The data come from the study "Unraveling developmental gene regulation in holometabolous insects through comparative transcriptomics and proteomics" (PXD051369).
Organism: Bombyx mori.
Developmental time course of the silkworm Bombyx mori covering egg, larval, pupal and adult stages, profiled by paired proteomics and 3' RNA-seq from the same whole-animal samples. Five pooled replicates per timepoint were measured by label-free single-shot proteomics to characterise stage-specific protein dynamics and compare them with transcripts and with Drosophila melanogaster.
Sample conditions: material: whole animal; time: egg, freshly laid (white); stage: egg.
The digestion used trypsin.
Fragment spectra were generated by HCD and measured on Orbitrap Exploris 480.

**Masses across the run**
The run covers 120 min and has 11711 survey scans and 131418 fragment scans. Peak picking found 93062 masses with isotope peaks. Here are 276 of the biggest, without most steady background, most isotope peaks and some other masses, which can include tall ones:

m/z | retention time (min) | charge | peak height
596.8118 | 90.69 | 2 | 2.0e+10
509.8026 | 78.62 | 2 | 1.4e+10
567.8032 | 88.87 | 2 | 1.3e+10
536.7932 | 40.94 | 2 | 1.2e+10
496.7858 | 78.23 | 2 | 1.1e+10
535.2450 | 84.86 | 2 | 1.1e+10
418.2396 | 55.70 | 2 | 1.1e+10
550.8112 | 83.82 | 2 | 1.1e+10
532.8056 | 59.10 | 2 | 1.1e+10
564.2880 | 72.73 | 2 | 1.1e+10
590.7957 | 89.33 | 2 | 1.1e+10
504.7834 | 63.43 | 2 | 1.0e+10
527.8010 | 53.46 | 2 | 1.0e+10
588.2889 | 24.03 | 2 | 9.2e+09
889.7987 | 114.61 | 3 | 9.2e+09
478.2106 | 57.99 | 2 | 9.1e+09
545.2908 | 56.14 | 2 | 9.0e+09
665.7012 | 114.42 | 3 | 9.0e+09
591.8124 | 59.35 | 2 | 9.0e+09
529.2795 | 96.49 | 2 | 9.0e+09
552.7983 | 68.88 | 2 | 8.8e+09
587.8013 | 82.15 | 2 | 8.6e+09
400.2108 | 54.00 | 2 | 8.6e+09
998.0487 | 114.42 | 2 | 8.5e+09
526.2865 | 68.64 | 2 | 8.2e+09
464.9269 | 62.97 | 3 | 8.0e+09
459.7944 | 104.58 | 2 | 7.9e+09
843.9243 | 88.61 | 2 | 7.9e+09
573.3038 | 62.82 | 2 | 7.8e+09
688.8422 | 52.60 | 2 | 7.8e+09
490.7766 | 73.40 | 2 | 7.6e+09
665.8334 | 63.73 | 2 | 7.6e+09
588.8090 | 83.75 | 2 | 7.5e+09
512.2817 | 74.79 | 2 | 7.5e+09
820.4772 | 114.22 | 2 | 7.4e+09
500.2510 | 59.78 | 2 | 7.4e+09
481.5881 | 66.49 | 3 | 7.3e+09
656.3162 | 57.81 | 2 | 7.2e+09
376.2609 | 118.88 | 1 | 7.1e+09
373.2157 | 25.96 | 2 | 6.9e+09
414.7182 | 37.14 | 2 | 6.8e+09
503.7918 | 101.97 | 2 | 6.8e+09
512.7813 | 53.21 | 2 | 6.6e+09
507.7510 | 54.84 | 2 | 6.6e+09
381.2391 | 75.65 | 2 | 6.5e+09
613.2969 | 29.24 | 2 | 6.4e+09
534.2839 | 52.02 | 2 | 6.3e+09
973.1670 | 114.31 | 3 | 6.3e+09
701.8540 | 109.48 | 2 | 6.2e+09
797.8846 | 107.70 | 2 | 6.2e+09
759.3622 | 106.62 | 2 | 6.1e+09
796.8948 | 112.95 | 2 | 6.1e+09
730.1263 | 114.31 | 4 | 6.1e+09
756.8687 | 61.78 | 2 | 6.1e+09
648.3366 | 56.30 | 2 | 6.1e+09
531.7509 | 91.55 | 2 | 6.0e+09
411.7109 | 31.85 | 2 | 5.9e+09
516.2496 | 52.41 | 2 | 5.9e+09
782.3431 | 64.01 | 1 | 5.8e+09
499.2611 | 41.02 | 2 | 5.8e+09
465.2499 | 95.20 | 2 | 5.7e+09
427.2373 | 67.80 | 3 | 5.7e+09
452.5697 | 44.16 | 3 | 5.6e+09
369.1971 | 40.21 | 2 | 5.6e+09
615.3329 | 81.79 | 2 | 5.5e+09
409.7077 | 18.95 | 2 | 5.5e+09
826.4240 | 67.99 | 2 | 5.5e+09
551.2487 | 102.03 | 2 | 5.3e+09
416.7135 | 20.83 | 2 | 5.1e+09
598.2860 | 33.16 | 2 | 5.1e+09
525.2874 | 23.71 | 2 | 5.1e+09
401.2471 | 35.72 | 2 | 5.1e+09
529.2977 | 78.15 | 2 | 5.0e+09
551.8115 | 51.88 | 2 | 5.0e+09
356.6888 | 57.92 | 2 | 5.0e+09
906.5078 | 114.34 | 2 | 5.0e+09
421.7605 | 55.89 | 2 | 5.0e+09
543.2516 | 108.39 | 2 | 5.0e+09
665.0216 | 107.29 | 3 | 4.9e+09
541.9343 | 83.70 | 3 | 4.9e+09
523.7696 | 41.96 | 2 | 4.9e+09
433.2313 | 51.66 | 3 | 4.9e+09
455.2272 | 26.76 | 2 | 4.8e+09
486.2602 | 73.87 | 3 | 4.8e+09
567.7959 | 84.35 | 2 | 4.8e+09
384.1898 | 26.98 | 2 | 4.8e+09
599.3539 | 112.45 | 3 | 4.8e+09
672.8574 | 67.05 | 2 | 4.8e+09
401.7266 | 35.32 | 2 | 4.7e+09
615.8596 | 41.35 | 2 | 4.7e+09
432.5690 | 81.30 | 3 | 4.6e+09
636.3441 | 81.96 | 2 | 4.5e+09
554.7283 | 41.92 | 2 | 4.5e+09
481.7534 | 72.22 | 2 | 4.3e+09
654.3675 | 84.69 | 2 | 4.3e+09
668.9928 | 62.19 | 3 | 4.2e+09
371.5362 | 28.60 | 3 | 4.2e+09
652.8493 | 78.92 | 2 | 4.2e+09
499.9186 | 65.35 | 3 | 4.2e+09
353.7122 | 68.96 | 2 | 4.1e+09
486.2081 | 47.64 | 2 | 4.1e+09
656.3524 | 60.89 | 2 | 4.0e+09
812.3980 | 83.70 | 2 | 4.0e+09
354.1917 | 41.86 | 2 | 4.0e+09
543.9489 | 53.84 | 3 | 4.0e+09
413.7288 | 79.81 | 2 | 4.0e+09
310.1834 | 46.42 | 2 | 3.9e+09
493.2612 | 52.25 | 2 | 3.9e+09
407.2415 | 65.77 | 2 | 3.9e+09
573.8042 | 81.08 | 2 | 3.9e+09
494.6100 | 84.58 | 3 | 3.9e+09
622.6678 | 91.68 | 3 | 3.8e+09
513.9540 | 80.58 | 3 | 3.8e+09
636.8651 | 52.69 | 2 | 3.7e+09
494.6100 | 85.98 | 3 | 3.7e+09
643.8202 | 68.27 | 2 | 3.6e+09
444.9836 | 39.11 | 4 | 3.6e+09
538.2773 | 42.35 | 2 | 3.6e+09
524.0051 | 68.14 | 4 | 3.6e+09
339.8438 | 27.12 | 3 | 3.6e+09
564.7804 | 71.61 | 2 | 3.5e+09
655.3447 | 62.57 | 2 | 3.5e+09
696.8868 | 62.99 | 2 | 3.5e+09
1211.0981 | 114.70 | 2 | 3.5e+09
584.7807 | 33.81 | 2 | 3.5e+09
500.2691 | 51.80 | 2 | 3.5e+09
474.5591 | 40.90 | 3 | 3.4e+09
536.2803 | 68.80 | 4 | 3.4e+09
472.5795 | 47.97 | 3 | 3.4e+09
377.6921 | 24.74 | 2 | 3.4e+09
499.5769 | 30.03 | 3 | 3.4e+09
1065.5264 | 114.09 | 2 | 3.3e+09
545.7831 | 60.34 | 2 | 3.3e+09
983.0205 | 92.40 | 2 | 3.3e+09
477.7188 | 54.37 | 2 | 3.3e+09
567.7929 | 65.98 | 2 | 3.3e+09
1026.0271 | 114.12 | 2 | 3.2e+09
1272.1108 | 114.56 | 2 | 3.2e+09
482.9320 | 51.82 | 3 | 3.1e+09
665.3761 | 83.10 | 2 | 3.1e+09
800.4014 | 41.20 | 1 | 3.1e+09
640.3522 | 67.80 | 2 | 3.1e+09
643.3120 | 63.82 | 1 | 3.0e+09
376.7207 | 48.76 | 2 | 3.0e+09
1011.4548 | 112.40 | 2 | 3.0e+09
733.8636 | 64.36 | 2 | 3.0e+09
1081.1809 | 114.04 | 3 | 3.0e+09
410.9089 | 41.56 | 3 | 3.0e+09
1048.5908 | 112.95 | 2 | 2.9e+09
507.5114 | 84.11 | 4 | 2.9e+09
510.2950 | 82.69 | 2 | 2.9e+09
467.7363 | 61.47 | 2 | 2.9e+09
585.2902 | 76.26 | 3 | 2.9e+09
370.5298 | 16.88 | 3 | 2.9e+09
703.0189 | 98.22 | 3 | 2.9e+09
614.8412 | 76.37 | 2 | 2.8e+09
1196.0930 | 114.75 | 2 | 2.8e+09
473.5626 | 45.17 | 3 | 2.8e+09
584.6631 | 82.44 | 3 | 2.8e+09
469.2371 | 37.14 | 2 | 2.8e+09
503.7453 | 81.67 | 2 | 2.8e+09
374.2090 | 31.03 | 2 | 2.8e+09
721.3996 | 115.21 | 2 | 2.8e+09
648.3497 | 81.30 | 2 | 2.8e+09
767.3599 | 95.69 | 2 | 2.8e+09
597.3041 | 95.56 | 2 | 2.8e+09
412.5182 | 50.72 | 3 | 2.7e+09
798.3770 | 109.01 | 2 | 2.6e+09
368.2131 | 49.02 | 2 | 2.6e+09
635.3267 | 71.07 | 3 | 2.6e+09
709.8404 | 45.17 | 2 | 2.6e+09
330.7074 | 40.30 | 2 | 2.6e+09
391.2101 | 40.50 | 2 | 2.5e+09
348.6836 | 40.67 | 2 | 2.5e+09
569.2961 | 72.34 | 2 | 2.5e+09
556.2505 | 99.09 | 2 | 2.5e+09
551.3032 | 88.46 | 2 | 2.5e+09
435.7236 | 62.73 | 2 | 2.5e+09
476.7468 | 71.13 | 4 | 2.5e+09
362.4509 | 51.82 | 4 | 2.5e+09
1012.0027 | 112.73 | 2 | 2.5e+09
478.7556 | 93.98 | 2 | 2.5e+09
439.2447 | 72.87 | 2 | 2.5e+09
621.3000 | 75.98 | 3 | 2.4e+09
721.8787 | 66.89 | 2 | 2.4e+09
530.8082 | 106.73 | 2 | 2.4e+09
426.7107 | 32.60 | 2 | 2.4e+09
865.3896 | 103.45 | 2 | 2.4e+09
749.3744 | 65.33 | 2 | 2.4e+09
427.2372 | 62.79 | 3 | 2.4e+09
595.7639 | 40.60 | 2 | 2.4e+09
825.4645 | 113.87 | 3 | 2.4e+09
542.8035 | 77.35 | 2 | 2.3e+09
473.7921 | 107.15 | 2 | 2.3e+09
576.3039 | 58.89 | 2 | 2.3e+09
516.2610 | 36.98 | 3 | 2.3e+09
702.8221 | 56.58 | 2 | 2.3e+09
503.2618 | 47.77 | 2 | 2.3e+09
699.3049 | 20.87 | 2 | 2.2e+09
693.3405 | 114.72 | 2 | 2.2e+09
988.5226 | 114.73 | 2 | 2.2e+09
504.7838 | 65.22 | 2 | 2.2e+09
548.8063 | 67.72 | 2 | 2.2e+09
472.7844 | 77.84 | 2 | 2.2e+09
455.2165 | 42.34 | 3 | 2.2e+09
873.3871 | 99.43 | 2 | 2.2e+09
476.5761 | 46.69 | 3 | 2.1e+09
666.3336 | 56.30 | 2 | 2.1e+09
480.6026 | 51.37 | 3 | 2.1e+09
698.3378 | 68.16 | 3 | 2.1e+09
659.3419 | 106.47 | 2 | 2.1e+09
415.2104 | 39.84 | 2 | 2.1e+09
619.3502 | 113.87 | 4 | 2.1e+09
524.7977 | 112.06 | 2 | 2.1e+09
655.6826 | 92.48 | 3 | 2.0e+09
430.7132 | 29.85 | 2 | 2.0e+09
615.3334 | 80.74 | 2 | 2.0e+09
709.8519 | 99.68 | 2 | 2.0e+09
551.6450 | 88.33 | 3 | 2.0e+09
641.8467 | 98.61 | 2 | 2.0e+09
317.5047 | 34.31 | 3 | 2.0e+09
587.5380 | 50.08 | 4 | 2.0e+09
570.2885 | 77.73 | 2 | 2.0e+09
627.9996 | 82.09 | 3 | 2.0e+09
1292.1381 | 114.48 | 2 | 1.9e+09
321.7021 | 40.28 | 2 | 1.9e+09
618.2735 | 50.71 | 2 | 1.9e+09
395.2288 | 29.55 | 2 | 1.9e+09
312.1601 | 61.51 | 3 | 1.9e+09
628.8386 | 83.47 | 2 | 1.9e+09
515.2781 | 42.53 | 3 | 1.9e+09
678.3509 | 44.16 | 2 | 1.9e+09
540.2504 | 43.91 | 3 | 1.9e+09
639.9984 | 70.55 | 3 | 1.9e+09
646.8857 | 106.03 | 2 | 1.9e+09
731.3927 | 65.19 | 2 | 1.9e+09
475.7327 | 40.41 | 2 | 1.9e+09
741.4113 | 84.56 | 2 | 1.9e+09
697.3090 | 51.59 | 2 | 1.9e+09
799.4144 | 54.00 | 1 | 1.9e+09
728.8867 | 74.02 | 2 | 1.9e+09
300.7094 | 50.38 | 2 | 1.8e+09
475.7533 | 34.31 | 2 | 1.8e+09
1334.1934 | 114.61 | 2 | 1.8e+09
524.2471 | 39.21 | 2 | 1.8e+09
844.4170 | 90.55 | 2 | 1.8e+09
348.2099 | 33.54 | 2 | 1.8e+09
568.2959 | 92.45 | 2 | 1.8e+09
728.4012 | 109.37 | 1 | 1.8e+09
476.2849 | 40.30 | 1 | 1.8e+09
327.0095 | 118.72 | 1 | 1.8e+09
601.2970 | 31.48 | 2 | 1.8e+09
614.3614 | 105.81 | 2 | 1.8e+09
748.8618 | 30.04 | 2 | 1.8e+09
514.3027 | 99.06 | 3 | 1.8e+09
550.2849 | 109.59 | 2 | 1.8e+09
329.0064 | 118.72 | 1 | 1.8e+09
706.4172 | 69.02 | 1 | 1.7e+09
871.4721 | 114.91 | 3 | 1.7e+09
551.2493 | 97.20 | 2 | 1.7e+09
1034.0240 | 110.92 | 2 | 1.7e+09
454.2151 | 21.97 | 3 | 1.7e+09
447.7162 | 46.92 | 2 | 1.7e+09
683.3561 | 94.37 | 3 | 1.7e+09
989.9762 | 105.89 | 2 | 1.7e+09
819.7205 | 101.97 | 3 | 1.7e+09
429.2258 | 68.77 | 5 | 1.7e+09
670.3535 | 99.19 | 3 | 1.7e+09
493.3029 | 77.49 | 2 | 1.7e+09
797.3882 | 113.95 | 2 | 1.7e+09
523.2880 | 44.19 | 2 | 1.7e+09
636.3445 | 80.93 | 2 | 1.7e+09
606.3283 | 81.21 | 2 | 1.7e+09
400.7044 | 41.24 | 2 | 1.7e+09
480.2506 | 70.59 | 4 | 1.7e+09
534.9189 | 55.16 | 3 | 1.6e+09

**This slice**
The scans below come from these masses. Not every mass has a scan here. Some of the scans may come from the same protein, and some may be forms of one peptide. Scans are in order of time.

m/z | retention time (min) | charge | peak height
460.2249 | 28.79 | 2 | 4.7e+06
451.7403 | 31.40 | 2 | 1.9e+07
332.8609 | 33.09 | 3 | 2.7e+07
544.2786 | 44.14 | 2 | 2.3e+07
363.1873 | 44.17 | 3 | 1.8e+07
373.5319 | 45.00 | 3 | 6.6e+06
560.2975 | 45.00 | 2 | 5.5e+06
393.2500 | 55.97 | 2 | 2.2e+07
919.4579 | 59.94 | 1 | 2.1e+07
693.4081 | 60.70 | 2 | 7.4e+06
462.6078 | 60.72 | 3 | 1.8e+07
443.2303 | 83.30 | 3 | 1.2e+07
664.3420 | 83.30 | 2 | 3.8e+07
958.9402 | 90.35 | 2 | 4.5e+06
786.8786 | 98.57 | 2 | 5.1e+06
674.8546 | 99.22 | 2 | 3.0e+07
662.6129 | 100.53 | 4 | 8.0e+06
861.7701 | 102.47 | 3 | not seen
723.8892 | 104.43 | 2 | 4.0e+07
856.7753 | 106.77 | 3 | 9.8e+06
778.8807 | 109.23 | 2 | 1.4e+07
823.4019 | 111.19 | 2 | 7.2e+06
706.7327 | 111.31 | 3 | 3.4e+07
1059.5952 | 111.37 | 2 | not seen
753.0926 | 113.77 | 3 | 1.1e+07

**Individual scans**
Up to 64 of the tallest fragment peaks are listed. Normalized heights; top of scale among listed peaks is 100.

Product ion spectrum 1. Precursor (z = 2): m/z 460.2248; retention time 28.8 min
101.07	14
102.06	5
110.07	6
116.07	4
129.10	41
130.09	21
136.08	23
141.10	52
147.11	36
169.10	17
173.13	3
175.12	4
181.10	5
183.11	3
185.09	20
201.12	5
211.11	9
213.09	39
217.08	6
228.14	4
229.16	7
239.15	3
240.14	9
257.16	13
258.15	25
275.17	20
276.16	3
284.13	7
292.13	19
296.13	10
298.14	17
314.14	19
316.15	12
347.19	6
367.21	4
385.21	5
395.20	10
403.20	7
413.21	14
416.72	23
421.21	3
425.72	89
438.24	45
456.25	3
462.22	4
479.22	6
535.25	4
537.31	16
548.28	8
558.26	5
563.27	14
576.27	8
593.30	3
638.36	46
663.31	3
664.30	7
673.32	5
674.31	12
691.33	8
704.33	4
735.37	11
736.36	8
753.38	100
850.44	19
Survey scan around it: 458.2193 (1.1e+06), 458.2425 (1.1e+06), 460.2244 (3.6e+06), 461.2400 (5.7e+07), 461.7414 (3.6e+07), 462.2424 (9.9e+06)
Assignment: [+42.0106]-SVQTDAEK (0.99)
From: Alpha-1,4 glucan phosphorylase (100144545, B2CMB5)
Annotation: imm Q at 101.07, a(1) at 102.06, y(1)-H2O at 129.10, y(1)-NH3 at 130.09, y(1) at 147.11, a(2) at 201.12, b(2)-H2O at 211.11, y(2)-H2O at 258.15, y(2) at 276.16, y(3) at 347.19, y(4) at 462.22, y(5) at 563.27, y(6)-H2O at 673.32, y(6)-NH3 at 674.31, y(6) at 691.33

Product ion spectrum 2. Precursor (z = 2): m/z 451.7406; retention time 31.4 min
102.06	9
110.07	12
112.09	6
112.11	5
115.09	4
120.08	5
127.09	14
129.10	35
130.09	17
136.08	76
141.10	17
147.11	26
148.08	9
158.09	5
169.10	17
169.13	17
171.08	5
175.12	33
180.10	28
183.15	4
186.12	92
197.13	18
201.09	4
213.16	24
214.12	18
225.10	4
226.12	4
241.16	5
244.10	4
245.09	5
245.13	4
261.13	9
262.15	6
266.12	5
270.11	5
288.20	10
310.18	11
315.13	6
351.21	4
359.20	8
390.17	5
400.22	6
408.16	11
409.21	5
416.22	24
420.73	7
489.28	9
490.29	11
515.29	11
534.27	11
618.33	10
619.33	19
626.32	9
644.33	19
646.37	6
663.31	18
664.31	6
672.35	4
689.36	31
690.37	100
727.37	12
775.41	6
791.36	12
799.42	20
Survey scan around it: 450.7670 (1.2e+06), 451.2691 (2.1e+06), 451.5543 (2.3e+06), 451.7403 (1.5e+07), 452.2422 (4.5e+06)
Assignment: NVAENISR (0.99)
From: Alpha-1,4 glucan phosphorylase (100144545, B2CMB5)
Annotation: imm E at 102.06, imm R-NH3 at 112.09, y(1)-NH3 at 158.09, y(1) at 175.12, a(2) at 186.12, b(2) at 214.12, y(2)-NH3 at 245.13, y(2) at 262.15, int. AEN at 315.13, y(4) at 489.28, y(5) at 618.33, y(6) at 689.36

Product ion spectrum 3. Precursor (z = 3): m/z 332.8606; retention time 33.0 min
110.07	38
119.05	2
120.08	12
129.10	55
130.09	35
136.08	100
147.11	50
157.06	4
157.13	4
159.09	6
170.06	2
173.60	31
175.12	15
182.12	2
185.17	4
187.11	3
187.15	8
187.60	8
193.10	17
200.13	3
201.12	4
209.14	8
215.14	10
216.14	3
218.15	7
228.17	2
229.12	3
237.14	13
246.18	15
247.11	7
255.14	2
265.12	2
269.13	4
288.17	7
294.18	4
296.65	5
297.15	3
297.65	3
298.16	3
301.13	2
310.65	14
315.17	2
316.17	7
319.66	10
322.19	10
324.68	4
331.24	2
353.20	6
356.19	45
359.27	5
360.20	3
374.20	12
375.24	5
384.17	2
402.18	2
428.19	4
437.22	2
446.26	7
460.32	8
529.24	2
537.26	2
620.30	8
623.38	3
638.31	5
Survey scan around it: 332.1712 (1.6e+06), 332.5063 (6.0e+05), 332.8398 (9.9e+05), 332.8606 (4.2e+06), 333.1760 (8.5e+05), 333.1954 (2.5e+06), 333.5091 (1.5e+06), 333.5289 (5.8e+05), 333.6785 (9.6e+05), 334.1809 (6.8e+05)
Assignment: HVHYTLVK (0.99)
From: Alpha-1,4 glucan phosphorylase (100144545, B2CMB5)
Annotation: imm H at 110.07, y(1)-H2O at 129.10, y(1)-NH3 at 130.09, imm Y at 136.08, y(1) at 147.11, int. TL-CO at 187.15, b(3)++ at 187.60, a(2) at 209.14, int. TL at 215.14, y(2)-H2O at 228.17, b(2) at 237.14, y(2) at 246.18, b(4)++ at 269.13, int. HY at 301.13, b(5)-H2O++ at 310.65, b(5)++ at 319.66, b(3)-H2O at 356.19, y(3) at 359.27, b(3) at 374.20, int. HYT-H2O at 384.17, int. HYT at 402.18, y(4) at 460.32, b(4) at 537.26, b(5)-H2O at 620.30, y(5) at 623.38, b(5) at 638.31

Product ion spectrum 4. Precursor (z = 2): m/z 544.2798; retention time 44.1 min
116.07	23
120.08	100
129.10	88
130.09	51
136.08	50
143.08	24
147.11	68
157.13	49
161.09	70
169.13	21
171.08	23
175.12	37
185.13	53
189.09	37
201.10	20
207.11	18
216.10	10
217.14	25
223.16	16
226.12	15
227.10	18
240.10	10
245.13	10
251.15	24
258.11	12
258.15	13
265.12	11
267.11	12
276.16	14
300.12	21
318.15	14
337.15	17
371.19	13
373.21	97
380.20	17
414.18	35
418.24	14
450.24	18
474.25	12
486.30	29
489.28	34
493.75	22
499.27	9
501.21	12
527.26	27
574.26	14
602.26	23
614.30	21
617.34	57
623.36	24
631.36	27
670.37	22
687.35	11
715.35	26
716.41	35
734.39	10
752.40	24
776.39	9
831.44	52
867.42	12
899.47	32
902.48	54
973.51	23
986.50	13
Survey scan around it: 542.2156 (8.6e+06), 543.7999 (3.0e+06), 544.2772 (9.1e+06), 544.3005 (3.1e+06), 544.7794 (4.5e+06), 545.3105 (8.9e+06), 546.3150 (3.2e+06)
Assignment: TSFEHLPEK (0.99)
From: Alpha-1,4 glucan phosphorylase (100144545, B2CMB5)
Annotation: imm F at 120.08, y(1)-H2O at 129.10, y(1)-NH3 at 130.09, y(1) at 147.11, a(2) at 161.09, b(2)-H2O at 171.08, b(2) at 189.09, y(2)-H2O at 258.15, y(2) at 276.16, b(3)-H2O at 318.15, y(3) at 373.21, int. EHL at 380.20, int. FEH at 414.18, y(7)++ at 450.24, y(4) at 486.30, y(8)++ at 493.75, int. SFEH at 501.21, int. FEHL at 527.26, a(5) at 574.26, b(5) at 602.26, y(5) at 623.36, a(6) at 687.35, b(6) at 715.35, y(6)-H2O at 734.39, y(6) at 752.40, y(7) at 899.47, y(8) at 986.50
Probably co-isolated: LAADVQAAATR, charge 2, m/z 543.80; its peaks: y(1) at 175.12, b(2) at 185.13, b(4) at 371.19, y(4) at 418.24, y(5) at 489.28, y(6) at 617.34, y(7) at 716.41, y(8) at 831.44, y(9) at 902.48, y(10) at 973.51

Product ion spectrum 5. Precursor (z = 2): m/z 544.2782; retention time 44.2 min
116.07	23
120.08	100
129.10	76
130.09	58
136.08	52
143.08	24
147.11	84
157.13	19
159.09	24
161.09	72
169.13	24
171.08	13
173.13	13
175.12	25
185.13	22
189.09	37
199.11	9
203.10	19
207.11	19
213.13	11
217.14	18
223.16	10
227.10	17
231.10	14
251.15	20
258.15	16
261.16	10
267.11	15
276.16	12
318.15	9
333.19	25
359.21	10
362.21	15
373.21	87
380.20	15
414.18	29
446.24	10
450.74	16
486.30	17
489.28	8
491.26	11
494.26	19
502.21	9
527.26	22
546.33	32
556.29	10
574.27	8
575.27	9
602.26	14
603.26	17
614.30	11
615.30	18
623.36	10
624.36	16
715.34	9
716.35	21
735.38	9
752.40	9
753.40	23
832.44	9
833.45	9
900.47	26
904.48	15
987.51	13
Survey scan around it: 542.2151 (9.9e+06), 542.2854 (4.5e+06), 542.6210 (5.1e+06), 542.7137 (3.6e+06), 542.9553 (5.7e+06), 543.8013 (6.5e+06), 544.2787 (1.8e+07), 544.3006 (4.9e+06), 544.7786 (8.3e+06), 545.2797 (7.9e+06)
The same precursor as scan 4 and at about the same time. Recurring here: scan 4's b(5), b(6), y(1), y(2), y(3), y(4), y(5) and y(6).
Assignment: TSFEHLPEK (0.99)
From: Alpha-1,4 glucan phosphorylase (100144545, B2CMB5)
Annotation: imm F at 120.08, y(1)-H2O at 129.10, y(1)-NH3 at 130.09, y(1) at 147.11, a(2) at 161.09, b(2)-H2O at 171.08, b(2) at 189.09, y(2)-H2O at 258.15, y(2) at 276.16, b(3)-H2O at 318.15, y(3) at 373.21, int. EHL at 380.20, int. FEH at 414.18, y(4) at 486.30, int. FEHL at 527.26, a(5) at 574.27, b(5) at 602.26, y(5) at 623.36, b(6) at 715.34, y(6)-NH3 at 735.38, y(6) at 752.40

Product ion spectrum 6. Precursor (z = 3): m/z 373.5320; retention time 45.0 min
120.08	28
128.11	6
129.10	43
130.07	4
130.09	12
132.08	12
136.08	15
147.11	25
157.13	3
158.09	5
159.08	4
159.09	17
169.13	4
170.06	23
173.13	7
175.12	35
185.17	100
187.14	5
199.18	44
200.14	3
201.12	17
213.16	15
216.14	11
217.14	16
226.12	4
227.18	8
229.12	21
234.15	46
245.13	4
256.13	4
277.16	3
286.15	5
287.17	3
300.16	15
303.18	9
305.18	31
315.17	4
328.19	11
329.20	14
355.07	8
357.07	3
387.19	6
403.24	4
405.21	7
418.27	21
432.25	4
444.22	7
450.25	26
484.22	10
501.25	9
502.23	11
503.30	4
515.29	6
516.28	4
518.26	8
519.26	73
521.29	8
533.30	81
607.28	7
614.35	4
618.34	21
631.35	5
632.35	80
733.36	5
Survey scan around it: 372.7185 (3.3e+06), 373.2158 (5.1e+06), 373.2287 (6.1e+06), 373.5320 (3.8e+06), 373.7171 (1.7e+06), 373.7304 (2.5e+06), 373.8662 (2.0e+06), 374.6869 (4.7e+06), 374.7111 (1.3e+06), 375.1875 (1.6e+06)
Assignment: WAKDPAFQR (0.99)
From: Alpha-1,4 glucan phosphorylase (100144545, B2CMB5)
Annotation: imm F at 120.08, y(1)-NH3 at 158.09, imm W at 159.09, y(1) at 175.12, y(2)-NH3 at 286.15, y(2) at 303.18, y(3) at 450.25, b(4)-NH3 at 484.22, b(4) at 501.25, y(4) at 521.29, y(5) at 618.34, y(6) at 733.36

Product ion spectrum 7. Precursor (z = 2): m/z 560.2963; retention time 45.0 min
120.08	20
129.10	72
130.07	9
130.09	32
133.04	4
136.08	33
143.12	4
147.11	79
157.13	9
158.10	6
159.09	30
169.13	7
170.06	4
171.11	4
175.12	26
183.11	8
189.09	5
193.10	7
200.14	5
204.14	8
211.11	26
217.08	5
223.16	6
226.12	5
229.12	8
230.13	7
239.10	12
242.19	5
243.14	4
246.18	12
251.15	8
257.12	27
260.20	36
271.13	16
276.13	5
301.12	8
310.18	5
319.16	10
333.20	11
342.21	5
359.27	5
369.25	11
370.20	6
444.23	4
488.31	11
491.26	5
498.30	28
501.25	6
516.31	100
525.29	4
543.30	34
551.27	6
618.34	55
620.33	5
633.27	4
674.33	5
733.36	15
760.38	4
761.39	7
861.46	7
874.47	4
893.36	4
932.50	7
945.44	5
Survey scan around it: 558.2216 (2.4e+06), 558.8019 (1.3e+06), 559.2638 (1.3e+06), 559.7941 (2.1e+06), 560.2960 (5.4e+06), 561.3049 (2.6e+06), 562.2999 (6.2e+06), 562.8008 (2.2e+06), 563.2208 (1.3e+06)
Assignment: WAKDPAFQR picked at isotope +1 (0.99)
From: Alpha-1,4 glucan phosphorylase (100144545, B2CMB5)
Annotation: imm F at 120.08, y(1)-NH3 at 158.10, imm W at 159.09, y(1) at 175.12, a(2) at 230.13, b(4) at 501.25, y(5) at 618.34, y(6) at 733.36, y(7) at 861.46, y(8) at 932.50

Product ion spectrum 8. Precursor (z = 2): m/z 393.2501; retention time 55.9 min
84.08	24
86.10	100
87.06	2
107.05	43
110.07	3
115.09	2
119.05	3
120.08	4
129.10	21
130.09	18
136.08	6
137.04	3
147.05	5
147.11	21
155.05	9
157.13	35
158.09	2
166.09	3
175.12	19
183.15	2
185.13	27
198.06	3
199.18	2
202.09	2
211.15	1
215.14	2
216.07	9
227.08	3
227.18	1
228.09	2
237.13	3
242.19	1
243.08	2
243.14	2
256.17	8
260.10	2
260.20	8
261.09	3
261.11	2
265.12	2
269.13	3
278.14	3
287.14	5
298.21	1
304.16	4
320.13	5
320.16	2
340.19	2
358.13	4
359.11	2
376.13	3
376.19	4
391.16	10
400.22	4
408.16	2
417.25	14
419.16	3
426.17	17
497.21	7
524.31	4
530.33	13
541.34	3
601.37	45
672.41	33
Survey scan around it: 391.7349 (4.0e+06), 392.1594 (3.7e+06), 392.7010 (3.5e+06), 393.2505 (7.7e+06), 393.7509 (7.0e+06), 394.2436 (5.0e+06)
Assignment: LAALIER (0.90); or LAAILER (0.05)
From: Alpha-1,4 glucan phosphorylase (100144545, B2CMB5)
Annotation for the leading candidate: imm L/I at 86.10, a(2) at 157.13, y(1)-NH3 at 158.09, y(1) at 175.12, b(2) at 185.13, int. LI-CO at 199.18, int. IE-CO at 215.14, int. LI at 227.18, int. IE at 243.14, b(3) at 256.17, y(2)-NH3 at 287.14, int. ALI at 298.21, y(2) at 304.16, y(3)-NH3 at 400.22, y(3) at 417.25, y(4) at 530.33, y(5) at 601.37, y(6) at 672.41

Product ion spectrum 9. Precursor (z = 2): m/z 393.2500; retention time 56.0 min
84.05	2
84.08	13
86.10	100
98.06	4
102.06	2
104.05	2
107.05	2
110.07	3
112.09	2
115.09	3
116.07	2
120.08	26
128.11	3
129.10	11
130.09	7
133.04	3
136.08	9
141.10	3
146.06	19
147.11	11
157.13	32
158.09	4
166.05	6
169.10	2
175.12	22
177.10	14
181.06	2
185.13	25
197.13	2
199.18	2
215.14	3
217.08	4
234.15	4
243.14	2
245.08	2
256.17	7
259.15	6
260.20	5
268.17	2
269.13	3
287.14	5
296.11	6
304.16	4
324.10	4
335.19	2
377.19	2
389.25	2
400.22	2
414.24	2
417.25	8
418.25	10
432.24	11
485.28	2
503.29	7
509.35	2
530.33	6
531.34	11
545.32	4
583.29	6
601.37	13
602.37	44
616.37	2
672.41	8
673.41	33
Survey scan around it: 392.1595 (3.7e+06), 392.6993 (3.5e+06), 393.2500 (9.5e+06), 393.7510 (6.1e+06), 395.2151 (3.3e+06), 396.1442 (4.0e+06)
Same precursor as scan 8 and at about the same time. Shared peaks include that scan's b(2), b(3), y(1), y(2), y(3), y(4), y(5) and y(6).
Assignment: LAALIER (0.90); or LAAILER (0.05)
From: Alpha-1,4 glucan phosphorylase (100144545, B2CMB5)
Annotation for the leading candidate: imm E-H2O at 84.05, imm L/I at 86.10, imm E at 102.06, imm R-NH3 at 112.09, a(2) at 157.13, y(1)-NH3 at 158.09, y(1) at 175.12, b(2) at 185.13, int. IE-CO at 215.14, int. IE at 243.14, b(3) at 256.17, y(2)-NH3 at 287.14, y(2) at 304.16, y(3)-NH3 at 400.22, y(3) at 417.25, y(4) at 530.33, y(5) at 601.37, y(6) at 672.41

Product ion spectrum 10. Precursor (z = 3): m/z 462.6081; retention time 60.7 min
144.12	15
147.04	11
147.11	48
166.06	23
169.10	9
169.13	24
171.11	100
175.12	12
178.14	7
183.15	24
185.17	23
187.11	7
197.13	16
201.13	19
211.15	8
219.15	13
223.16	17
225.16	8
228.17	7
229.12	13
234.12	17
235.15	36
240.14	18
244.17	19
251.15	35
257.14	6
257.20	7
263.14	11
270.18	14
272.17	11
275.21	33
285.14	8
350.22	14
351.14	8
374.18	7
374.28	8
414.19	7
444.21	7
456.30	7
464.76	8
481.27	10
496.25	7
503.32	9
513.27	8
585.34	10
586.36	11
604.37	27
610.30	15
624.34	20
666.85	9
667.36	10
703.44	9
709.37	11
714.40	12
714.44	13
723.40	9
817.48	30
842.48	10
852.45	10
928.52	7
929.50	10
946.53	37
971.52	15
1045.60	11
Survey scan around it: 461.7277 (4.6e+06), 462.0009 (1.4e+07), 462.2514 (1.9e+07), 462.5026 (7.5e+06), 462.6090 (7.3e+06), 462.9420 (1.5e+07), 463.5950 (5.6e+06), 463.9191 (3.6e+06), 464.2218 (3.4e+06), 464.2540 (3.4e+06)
Assignment: GIVAVENVTEVKK (0.99)
From: Alpha-1,4 glucan phosphorylase (100144545, B2CMB5)
Annotation: y(1) at 147.11, b(2) at 171.11, y(2)-H2O at 257.20, b(3) at 270.18, y(2) at 275.21, y(3) at 374.28, int. ENVT at 444.21, y(8)-H2O++ at 464.76, y(4) at 503.32, y(5)-H2O at 586.36, y(5) at 604.37, y(6) at 703.44, y(7) at 817.48, y(8)-H2O at 928.52, y(8)-NH3 at 929.50, y(8) at 946.53, y(9) at 1045.60

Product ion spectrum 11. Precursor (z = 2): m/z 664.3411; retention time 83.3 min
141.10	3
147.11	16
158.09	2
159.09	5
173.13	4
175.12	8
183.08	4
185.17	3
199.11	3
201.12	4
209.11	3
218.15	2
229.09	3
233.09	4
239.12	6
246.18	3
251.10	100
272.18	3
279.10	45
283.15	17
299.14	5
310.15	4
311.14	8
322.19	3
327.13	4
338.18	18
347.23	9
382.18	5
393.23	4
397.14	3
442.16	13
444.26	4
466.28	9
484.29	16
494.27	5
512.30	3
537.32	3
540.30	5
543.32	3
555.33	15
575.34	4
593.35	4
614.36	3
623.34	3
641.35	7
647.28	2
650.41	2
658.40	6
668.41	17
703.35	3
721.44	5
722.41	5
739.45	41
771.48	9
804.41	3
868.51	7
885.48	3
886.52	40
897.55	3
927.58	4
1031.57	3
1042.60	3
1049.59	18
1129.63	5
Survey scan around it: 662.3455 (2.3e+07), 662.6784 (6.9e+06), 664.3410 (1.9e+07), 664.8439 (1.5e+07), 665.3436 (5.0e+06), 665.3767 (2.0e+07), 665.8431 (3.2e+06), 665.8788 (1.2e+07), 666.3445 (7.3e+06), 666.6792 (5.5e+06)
Assignment: DYYFALAHTVK (0.99)
From: Alpha-1,4 glucan phosphorylase (100144545, B2CMB5)
Annotation: y(1) at 147.11, int. TV-CO at 173.13, int. TV at 201.12, int. AH at 209.11, int. HT at 239.12, y(2) at 246.18, a(2) at 251.10, b(2) at 279.10, int. YF-CO at 283.15, int. YY-CO at 299.14, int. AHT at 310.15, int. YF at 311.14, int. LAH at 322.19, int. YY at 327.13, int. HTV at 338.18, y(3) at 347.23, int. YFA at 382.18, int. ALAH at 393.23, b(3) at 442.16, y(4)-H2O at 466.28, y(4) at 484.29, y(5)-H2O at 537.32, y(5) at 555.33, y(6) at 668.41, y(7)-H2O at 721.44, y(7) at 739.45, y(8)-H2O at 868.51, y(8) at 886.52, y(9)-H2O at 1031.57, y(9) at 1049.59

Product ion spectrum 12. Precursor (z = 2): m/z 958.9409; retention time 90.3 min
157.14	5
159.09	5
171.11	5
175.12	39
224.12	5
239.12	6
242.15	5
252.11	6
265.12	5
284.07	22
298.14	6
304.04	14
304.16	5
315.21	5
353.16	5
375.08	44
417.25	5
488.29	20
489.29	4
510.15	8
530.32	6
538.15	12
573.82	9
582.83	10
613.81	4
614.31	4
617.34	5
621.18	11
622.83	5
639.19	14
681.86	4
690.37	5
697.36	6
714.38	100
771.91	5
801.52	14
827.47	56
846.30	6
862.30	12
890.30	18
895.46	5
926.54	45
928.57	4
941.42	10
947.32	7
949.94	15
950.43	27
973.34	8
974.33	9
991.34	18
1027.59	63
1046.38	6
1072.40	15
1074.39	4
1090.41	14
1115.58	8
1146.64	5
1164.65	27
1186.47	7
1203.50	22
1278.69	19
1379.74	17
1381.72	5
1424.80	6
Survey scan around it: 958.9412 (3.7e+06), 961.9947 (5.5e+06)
Assignment: C[+39.9949]C[+57.0215]AYTNHTVLPEALER (0.90)
From: Alpha-1,4 glucan phosphorylase (100144545, B2CMB5)
Annotation: y(1) at 175.12, int. NH-CO at 224.12, int. HT at 239.12, int. NH at 252.11, int. YT at 265.12, int. PEA at 298.14, b(2) at 304.04, y(2) at 304.16, int. TNH at 353.16, b(3) at 375.08, y(3) at 417.25, y(4) at 488.29, a(4) at 510.15, b(4) at 538.15, y(10)-H2O++ at 573.82, y(10)++ at 582.83, b(5)-H2O at 621.18, b(5) at 639.19, y(12)-NH3++ at 681.86, y(12)++ at 690.37, y(6)-NH3 at 697.36, y(6) at 714.38, y(13)++ at 771.91, y(7) at 827.47, a(7) at 862.30, b(7) at 890.30, y(8) at 926.54, precursor-H2O++ at 949.94, precursor-NH3++ at 950.43, b(8)-H2O at 973.34, b(8)-NH3 at 974.33, b(8) at 991.34, y(9) at 1027.59, b(9)-H2O at 1072.40, b(9) at 1090.41, y(10)-H2O at 1146.64, y(10) at 1164.65, b(10)-NH3 at 1186.47, b(10) at 1203.50, y(11) at 1278.69, y(12) at 1379.74

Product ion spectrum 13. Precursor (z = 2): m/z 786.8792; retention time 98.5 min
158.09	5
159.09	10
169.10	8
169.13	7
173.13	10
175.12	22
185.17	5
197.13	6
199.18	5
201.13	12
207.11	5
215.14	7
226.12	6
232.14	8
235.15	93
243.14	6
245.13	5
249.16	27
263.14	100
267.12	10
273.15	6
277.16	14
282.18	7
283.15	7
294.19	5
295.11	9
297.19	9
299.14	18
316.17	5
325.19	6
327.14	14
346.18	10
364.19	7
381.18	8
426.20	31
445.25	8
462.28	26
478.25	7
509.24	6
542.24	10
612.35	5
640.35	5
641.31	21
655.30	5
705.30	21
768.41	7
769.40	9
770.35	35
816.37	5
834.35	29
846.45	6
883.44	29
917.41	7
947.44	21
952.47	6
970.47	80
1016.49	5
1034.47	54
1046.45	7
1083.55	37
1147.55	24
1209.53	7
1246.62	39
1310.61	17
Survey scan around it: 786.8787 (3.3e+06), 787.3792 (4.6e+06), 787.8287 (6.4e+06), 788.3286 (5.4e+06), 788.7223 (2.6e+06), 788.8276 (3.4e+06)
Assignment: VYYLSLEYYM[+15.9949]GR (0.99)
From: Alpha-1,4 glucan phosphorylase (100144545, B2CMB5)
Annotation: y(1)-NH3 at 158.09, int. LS-CO at 173.13, y(1) at 175.12, int. LS at 201.13, int. LE-CO at 215.14, y(2) at 232.14, a(2) at 235.15, int. LE at 243.14, b(2)-H2O at 245.13, int. YL-CO at 249.16, b(2) at 263.14, int. YL at 277.16, int. YY-CO at 299.14, int. YY at 327.14, b(3) at 426.20, y(4)-CH4SO at 478.25, y(4) at 542.24, y(5)-CH4SO at 641.31, y(5) at 705.30, y(6)-CH4SO at 770.35, y(6) at 834.35, y(7)-CH4SO at 883.44, y(7) at 947.44, y(8)-CH4SO at 970.47, y(8) at 1034.47, y(9)-CH4SO at 1083.55, y(9) at 1147.55, y(10)-CH4SO at 1246.62, y(10) at 1310.61

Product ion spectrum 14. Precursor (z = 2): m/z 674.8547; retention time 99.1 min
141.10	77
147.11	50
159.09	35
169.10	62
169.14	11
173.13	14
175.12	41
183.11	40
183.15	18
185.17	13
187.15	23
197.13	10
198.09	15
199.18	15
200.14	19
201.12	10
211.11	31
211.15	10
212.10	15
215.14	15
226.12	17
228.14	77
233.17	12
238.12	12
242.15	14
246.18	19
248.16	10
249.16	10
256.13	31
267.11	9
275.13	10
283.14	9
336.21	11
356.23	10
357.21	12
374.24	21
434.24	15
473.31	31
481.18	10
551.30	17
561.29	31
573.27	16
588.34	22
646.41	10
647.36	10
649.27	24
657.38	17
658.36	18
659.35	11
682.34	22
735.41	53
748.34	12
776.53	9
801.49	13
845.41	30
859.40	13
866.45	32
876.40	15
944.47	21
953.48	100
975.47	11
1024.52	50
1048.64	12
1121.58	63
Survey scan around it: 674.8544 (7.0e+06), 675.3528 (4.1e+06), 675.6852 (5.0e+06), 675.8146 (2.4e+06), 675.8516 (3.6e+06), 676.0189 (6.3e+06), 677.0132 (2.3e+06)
Assignment: INPASMFDVQVK (0.99)
From: Alpha-1,4 glucan phosphorylase (100144545, B2CMB5)
Annotation: int. PA-CO at 141.10, y(1) at 147.11, int. PA at 169.10, a(2) at 200.14, b(2)-NH3 at 211.11, int. NP at 212.10, b(2) at 228.14, int. PAS-H2O at 238.12, y(2) at 246.18, int. PAS at 256.13, int. NPA at 283.14, y(3)-H2O at 356.23, y(3)-NH3 at 357.21, y(3) at 374.24, y(4) at 473.31, y(10)++ at 561.29, y(5) at 588.34, int. PASMFD at 649.27, y(6) at 735.41, y(7) at 866.45, b(8) at 876.40, y(8) at 953.48, b(9) at 975.47, y(9) at 1024.52, y(10) at 1121.58

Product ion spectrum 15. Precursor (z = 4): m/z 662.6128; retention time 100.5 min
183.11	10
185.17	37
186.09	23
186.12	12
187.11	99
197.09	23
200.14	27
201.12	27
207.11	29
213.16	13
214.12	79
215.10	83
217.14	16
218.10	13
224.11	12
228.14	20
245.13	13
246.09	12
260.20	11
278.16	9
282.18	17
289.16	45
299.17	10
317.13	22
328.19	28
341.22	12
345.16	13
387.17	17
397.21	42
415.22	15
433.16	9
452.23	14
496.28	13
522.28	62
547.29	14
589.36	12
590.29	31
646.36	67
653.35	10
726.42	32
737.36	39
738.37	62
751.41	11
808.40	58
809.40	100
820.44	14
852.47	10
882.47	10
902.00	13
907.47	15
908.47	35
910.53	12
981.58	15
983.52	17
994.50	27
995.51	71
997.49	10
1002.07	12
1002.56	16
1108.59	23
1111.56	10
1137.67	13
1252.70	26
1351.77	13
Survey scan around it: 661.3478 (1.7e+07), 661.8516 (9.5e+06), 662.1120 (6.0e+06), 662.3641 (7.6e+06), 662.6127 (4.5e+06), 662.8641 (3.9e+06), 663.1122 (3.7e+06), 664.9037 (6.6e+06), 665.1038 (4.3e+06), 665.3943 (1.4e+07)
Assignment: VNMANLSIVGSHAVN[+0.9840]GVAAIHSEILK picked at isotope +2 (0.90)
From: Alpha-1,4 glucan phosphorylase (100144545, B2CMB5)
Annotation: a(2) at 186.12, b(2)-NH3 at 197.09, b(2) at 214.12, y(2) at 260.20, b(3) at 345.16, y(5) at 589.36, y(6) at 726.42, y(17)++ at 852.47, y(18)++ at 902.00, y(8) at 910.53, y(9) at 981.58, y(20)++ at 1002.07, y(11) at 1137.67, y(12) at 1252.70, y(13) at 1351.77

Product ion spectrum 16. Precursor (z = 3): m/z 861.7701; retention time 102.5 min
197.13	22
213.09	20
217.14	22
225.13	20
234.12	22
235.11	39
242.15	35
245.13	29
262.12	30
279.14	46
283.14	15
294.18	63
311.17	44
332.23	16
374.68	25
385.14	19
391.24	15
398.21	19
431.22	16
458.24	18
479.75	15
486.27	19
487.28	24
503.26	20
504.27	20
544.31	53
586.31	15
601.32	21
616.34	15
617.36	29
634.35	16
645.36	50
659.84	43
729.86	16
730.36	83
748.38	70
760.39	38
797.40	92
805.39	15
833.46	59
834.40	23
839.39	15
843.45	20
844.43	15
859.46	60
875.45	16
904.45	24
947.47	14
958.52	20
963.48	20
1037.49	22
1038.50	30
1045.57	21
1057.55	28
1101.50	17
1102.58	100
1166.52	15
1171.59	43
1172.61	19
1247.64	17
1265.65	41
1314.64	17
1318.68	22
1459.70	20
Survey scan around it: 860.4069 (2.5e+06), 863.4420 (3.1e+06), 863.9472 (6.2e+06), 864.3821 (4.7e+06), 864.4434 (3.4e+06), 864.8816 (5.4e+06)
Assignment: ARPEFM[+15.9949]LPVNFYGSVVDTPDGKK (0.99)
From: Alpha-1,4 glucan phosphorylase (100144545, B2CMB5)
Annotation: int. PVN at 311.17, y(3) at 332.23, b(6)++ at 374.68, int. PDGK at 398.21, b(7)++ at 431.22, b(8)++ at 479.75, y(5) at 544.31, b(10)++ at 586.31, b(5) at 601.32, y(6) at 645.36, b(11)++ at 659.84, y(7) at 760.39, y(8) at 859.46, y(9) at 958.52, y(10) at 1045.57, b(9) at 1057.55, y(11) at 1102.58, b(10) at 1171.59, y(12)-H2O at 1247.64, y(12) at 1265.65, b(11) at 1318.68

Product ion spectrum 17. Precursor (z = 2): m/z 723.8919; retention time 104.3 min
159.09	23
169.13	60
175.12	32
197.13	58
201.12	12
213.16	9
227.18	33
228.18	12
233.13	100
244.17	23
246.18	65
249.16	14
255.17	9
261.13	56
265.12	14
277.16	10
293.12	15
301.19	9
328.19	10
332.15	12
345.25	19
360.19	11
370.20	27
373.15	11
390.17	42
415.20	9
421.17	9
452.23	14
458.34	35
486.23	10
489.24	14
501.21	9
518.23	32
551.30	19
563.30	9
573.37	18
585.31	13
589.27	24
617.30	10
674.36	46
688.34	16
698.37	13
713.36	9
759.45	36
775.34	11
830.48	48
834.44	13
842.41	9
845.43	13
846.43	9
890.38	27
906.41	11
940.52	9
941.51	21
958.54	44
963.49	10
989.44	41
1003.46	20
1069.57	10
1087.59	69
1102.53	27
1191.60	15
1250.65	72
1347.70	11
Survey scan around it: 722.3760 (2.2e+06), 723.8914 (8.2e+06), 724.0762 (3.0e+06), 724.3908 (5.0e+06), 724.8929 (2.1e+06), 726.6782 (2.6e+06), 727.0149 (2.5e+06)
Assignment: VPYEQAWDLVVK (0.99)
From: Alpha-1,4 glucan phosphorylase (100144545, B2CMB5)
Annotation: imm W at 159.09, a(2) at 169.13, b(2) at 197.13, int. LV at 213.16, int. PY-CO at 233.13, y(2) at 246.18, int. PY at 261.13, int. YE-CO at 265.12, int. YE at 293.12, int. DLV at 328.19, y(3) at 345.25, b(3) at 360.19, int. AWD at 373.15, int. PYE at 390.17, int. WDL at 415.20, int. YEQ at 421.17, y(4) at 458.34, b(4) at 489.24, int. QAWD at 501.21, int. PYEQ at 518.23, y(5) at 573.37, int. PYEQA at 589.27, b(5) at 617.30, y(11)++ at 674.36, b(6) at 688.34, y(6) at 759.45, int. PYEQAW at 775.34, y(7) at 830.48, y(8)-NH3 at 941.51, y(8) at 958.54, b(8) at 989.44, y(9)-H2O at 1069.57, y(9) at 1087.59, b(9) at 1102.53, y(10) at 1250.65, y(11) at 1347.70

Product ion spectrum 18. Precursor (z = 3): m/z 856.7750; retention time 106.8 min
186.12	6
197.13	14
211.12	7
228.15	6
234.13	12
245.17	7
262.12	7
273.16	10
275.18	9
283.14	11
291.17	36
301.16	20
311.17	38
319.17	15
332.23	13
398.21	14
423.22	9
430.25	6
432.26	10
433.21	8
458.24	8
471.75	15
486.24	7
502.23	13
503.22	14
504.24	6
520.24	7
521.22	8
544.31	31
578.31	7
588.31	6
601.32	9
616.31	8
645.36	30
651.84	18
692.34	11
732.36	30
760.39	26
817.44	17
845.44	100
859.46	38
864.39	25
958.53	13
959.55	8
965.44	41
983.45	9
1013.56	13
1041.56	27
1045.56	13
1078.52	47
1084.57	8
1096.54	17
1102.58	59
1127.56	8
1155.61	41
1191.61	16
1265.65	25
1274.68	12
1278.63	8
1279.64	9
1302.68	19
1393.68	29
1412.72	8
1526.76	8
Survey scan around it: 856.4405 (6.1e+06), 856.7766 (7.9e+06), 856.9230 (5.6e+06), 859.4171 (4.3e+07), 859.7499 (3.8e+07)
Assignment: ARPEFMLPVNFYGSVVDTPDGKK picked at isotope +1 (0.99)
From: Alpha-1,4 glucan phosphorylase (100144545, B2CMB5)
Annotation: int. GK at 186.12, int. PV at 197.13, b(2)-NH3 at 211.12, b(2) at 228.15, int. NF-CO at 234.13, int. NF at 262.12, int. PVN at 311.17, y(3) at 332.23, int. PDGK at 398.21, b(7)++ at 423.22, int. PVNF at 458.24, b(8)++ at 471.75, y(5) at 544.31, b(10)++ at 578.31, b(5) at 601.32, y(6) at 645.36, b(11)++ at 651.84, b(6) at 732.36, y(7) at 760.39, a(7) at 817.44, b(7) at 845.44, y(8) at 859.46, y(9) at 958.53, a(9) at 1013.56, b(9) at 1041.56, y(10) at 1045.56, y(11)-H2O at 1084.57, y(11) at 1102.58, b(10) at 1155.61, y(12) at 1265.65, a(11) at 1274.68, b(11) at 1302.68, y(13) at 1412.72, y(14) at 1526.76

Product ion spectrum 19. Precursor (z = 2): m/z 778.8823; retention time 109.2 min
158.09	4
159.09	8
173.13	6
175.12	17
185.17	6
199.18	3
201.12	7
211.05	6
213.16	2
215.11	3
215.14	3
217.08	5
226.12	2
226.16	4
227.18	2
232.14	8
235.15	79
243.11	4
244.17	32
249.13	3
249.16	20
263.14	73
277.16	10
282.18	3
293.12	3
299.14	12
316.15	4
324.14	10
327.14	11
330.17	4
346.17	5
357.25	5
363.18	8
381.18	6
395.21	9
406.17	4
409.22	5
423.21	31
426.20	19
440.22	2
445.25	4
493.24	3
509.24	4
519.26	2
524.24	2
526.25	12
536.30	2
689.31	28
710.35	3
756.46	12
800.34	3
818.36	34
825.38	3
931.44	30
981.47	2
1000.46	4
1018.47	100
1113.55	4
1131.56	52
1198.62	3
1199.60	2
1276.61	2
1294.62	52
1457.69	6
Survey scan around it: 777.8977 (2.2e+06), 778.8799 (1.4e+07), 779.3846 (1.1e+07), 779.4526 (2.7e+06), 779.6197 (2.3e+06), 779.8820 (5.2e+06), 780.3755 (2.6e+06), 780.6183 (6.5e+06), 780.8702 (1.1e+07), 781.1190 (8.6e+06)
Against scan 13, the neutral mass is about 15.99 Da lighter. Recurring here: that scan's b(2), b(3), y(1) and y(2). Moved by the same mass: that scan's y(4) to 526.25, y(5) to 689.31, y(6) to 818.36, y(7) to 931.44, y(8) to 1018.47.
Assignment: VYYLSLEYYMGR (0.99)
From: Alpha-1,4 glucan phosphorylase (100144545, B2CMB5)
Annotation: y(1)-NH3 at 158.09, int. LS-CO at 173.13, y(1) at 175.12, int. LS at 201.12, y(2)-NH3 at 215.11, y(2) at 232.14, a(2) at 235.15, int. YL-CO at 249.16, b(2) at 263.14, int. YL at 277.16, int. EY at 293.12, int. YY-CO at 299.14, int. YY at 327.14, int. SLE at 330.17, y(3) at 363.18, b(3) at 426.20, int. YYL at 440.22, y(4) at 526.25, y(5) at 689.31, y(6)-H2O at 800.34, y(6) at 818.36, y(7) at 931.44, y(8)-H2O at 1000.46, y(8) at 1018.47, y(9)-H2O at 1113.55, y(9) at 1131.56, y(10)-H2O at 1276.61, y(10) at 1294.62, y(11) at 1457.69

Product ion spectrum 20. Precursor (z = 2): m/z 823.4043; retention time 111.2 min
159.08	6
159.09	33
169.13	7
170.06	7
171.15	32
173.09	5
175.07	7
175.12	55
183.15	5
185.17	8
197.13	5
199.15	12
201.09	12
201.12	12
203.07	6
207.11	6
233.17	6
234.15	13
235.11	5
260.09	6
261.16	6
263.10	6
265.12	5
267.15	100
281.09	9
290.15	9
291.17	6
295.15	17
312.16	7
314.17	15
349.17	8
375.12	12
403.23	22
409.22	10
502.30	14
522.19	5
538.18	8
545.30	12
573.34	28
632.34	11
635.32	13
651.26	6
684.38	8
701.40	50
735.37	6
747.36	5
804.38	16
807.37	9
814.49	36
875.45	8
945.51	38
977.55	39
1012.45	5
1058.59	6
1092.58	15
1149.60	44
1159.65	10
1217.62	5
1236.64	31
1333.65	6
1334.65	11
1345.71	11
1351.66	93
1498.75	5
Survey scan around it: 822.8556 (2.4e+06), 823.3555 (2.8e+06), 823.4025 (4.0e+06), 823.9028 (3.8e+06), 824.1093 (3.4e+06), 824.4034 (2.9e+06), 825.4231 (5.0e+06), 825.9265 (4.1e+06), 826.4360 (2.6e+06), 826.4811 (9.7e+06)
Assignment: FFN[+0.9840]SGDYIQAVLDR (0.99)
From: Alpha-1,4 glucan phosphorylase (100144545, B2CMB5)
Annotation: int. N[+0.9840]S-CO at 175.07, y(1) at 175.12, int. N[+0.9840]S at 203.07, int. FN[+0.9840]-CO at 235.11, int. N[+0.9840]SG at 260.09, int. FN[+0.9840] at 263.10, a(2) at 267.15, y(2) at 290.15, b(2) at 295.15, int. N[+0.9840]SGD at 375.12, y(3) at 403.23, y(4) at 502.30, y(5) at 573.34, y(6)-NH3 at 684.38, y(6) at 701.40, y(7) at 814.49, y(8) at 977.55, y(9) at 1092.58, y(10) at 1149.60, y(11) at 1236.64, y(12)-H2O at 1333.65, y(12) at 1351.66

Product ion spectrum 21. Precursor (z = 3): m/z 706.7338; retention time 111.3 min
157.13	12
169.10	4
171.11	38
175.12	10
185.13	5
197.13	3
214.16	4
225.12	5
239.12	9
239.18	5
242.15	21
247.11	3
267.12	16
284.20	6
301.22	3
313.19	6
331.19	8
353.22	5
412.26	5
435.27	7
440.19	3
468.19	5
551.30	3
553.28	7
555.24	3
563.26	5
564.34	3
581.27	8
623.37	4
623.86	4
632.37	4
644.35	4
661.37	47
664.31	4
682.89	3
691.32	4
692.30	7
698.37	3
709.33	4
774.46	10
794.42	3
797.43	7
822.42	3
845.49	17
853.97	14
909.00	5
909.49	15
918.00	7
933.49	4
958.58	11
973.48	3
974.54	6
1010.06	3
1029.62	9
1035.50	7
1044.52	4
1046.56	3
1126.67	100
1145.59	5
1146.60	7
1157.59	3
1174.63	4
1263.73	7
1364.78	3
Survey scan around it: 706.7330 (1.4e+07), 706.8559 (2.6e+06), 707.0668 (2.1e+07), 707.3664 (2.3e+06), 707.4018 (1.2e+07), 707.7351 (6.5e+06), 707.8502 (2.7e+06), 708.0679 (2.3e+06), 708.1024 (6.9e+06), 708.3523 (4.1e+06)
Assignment: VAIQLNDTHPALAIPEFLR (0.99)
From: Alpha-1,4 glucan phosphorylase (100144545, B2CMB5)
Annotation: int. AI-CO at 157.13, int. PA at 169.10, b(2) at 171.11, y(1) at 175.12, int. AI at 185.13, int. IQ-CO at 214.16, int. TH at 239.12, int. IQ at 242.15, b(3) at 284.20, int. AIQ at 313.19, y(5)++ at 331.19, int. PALA at 353.22, b(4) at 412.26, y(3) at 435.27, int. NDTH at 468.19, y(11)-H2O++ at 623.37, y(11)-H2O++ isotope at 623.86, y(11)++ at 632.37, y(5)-NH3 at 644.35, y(5) at 661.37, y(12)++ at 682.89, y(6) at 774.46, y(14)++ at 797.43, y(7) at 845.49, y(15)++ at 853.97, y(16)-H2O++ at 909.00, y(16)-NH3++ at 909.49, y(16)++ at 918.00, y(8) at 958.58, y(17)++ at 974.54, y(18)++ at 1010.06, y(9) at 1029.62, y(10) at 1126.67, y(11) at 1263.73, y(12) at 1364.78

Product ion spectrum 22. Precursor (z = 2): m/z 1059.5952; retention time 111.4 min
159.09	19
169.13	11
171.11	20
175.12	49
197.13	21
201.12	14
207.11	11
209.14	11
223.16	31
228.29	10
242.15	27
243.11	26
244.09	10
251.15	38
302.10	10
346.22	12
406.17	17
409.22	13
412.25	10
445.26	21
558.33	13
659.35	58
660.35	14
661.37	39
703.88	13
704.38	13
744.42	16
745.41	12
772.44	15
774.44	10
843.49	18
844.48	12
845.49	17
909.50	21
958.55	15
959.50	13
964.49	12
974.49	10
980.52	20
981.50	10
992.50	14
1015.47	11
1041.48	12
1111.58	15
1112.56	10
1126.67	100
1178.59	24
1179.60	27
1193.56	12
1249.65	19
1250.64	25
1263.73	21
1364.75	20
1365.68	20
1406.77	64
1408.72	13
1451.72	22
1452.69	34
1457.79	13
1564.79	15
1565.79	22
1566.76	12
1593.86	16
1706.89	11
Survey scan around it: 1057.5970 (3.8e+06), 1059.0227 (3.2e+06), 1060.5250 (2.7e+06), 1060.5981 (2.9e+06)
Same neutral mass as scan 21, at another charge and at about the same time. Shared peaks include that scan's b(4), y(1), y(5), y(6), y(7), y(10), y(11) and y(12).
Assignment: VAIQLNDTHPALAIPEFLR (0.99)
From: Alpha-1,4 glucan phosphorylase (100144545, B2CMB5)
Annotation: b(2) at 171.11, y(1) at 175.12, b(4) at 412.25, y(5) at 661.37, y(6) at 774.44, y(7) at 845.49, b(9)-H2O at 974.49, b(9) at 992.50, y(10) at 1126.67, y(11) at 1263.73, y(12) at 1364.75, b(14) at 1457.79, y(14) at 1593.86

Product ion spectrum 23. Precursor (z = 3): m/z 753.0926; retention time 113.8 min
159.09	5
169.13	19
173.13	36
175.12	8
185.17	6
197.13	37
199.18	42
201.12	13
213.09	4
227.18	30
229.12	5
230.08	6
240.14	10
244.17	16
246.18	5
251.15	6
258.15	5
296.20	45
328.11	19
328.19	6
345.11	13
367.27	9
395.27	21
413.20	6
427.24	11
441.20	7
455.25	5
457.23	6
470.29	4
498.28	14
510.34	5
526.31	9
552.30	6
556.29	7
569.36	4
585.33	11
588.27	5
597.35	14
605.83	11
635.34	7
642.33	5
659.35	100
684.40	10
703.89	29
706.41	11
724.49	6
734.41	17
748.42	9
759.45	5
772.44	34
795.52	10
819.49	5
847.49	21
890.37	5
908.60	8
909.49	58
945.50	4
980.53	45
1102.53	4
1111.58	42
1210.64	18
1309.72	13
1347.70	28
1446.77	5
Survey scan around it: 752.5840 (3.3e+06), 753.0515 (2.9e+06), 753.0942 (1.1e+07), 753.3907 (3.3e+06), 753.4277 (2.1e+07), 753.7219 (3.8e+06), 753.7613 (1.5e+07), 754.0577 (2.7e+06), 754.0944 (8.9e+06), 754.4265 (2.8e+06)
Relative to scan 17, the neutral mass is about 810.49 Da heavier. The peaks in common include scan 17's y(2), y(6) and y(11).
Assignment: ILVDIEKVPYEQAWDLVVK (0.90)
From: Alpha-1,4 glucan phosphorylase (100144545, B2CMB5)
Annotation: imm W at 159.09, y(3)++ at 173.13, a(2) at 199.18, b(2) at 227.18, y(2) at 246.18, y(6) at 759.45, y(11) at 1347.70, y(12) at 1446.77
Probably co-isolated: SLPDDIFSENTELATLHLLK, charge 3, m/z 752.73; its peaks: b(2) at 201.12, b(4) at 413.20, y(4) at 510.34, y(7) at 795.52, y(8) at 908.60

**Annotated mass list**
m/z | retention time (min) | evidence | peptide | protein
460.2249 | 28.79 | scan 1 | [+42.0106]-SVQTDAEK | Alpha-1,4 glucan phosphorylase (B2CMB5)
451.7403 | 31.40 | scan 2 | NVAENISR | Alpha-1,4 glucan phosphorylase (B2CMB5)
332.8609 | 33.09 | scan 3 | HVHYTLVK | Alpha-1,4 glucan phosphorylase (B2CMB5)
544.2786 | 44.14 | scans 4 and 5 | TSFEHLPEK | Alpha-1,4 glucan phosphorylase (B2CMB5)
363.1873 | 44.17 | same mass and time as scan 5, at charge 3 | TSFEHLPEK | Alpha-1,4 glucan phosphorylase (B2CMB5)
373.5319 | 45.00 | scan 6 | WAKDPAFQR | Alpha-1,4 glucan phosphorylase (B2CMB5)
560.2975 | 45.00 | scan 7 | WAKDPAFQR picked at isotope +1 | Alpha-1,4 glucan phosphorylase (B2CMB5)
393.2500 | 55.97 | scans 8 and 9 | LAALIER | Alpha-1,4 glucan phosphorylase (B2CMB5)
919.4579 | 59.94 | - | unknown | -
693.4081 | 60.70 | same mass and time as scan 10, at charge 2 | GIVAVENVTEVKK | Alpha-1,4 glucan phosphorylase (B2CMB5)
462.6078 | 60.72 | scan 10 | GIVAVENVTEVKK | Alpha-1,4 glucan phosphorylase (B2CMB5)
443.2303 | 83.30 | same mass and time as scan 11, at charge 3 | DYYFALAHTVK | Alpha-1,4 glucan phosphorylase (B2CMB5)
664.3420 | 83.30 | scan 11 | DYYFALAHTVK | Alpha-1,4 glucan phosphorylase (B2CMB5)
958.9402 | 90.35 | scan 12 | C[+39.9949]C[+57.0215]AYTNHTVLPEALER | Alpha-1,4 glucan phosphorylase (B2CMB5)
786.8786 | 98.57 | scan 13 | VYYLSLEYYM[+15.9949]GR | Alpha-1,4 glucan phosphorylase (B2CMB5)
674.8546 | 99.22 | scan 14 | INPASMFDVQVK | Alpha-1,4 glucan phosphorylase (B2CMB5)
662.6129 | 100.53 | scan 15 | VNMANLSIVGSHAVN[+0.9840]GVAAIHSEILK picked at isotope +2 | Alpha-1,4 glucan phosphorylase (B2CMB5)
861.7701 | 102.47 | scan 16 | ARPEFM[+15.9949]LPVNFYGSVVDTPDGKK | Alpha-1,4 glucan phosphorylase (B2CMB5)
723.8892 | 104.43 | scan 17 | VPYEQAWDLVVK | Alpha-1,4 glucan phosphorylase (B2CMB5)
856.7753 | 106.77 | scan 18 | ARPEFMLPVNFYGSVVDTPDGKK picked at isotope +1 | Alpha-1,4 glucan phosphorylase (B2CMB5)
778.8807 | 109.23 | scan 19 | VYYLSLEYYMGR | Alpha-1,4 glucan phosphorylase (B2CMB5)
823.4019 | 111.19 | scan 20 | FFN[+0.9840]SGDYIQAVLDR | Alpha-1,4 glucan phosphorylase (B2CMB5)
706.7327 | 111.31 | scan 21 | VAIQLNDTHPALAIPEFLR | Alpha-1,4 glucan phosphorylase (B2CMB5)
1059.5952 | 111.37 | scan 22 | VAIQLNDTHPALAIPEFLR | Alpha-1,4 glucan phosphorylase (B2CMB5)
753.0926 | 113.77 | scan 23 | ILVDIEKVPYEQAWDLVVK | Alpha-1,4 glucan phosphorylase (B2CMB5)

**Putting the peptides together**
- Scans 1, 2, 3, 4, 5, 6, 7, 8, 9, 10, 11, 12, 13, 14, 15, 16, 17, 18, 19, 20, 21, 22 and 23: 17 peptides of Alpha-1,4 glucan phosphorylase (100144545, B2CMB5). These scans cover residues 2-9, 17-29, 34-41, 50-60, 82-93, 192-214, 256-277, 324-386, 439-464, 524-532, 545-551 and 557-568 of its 841 residues.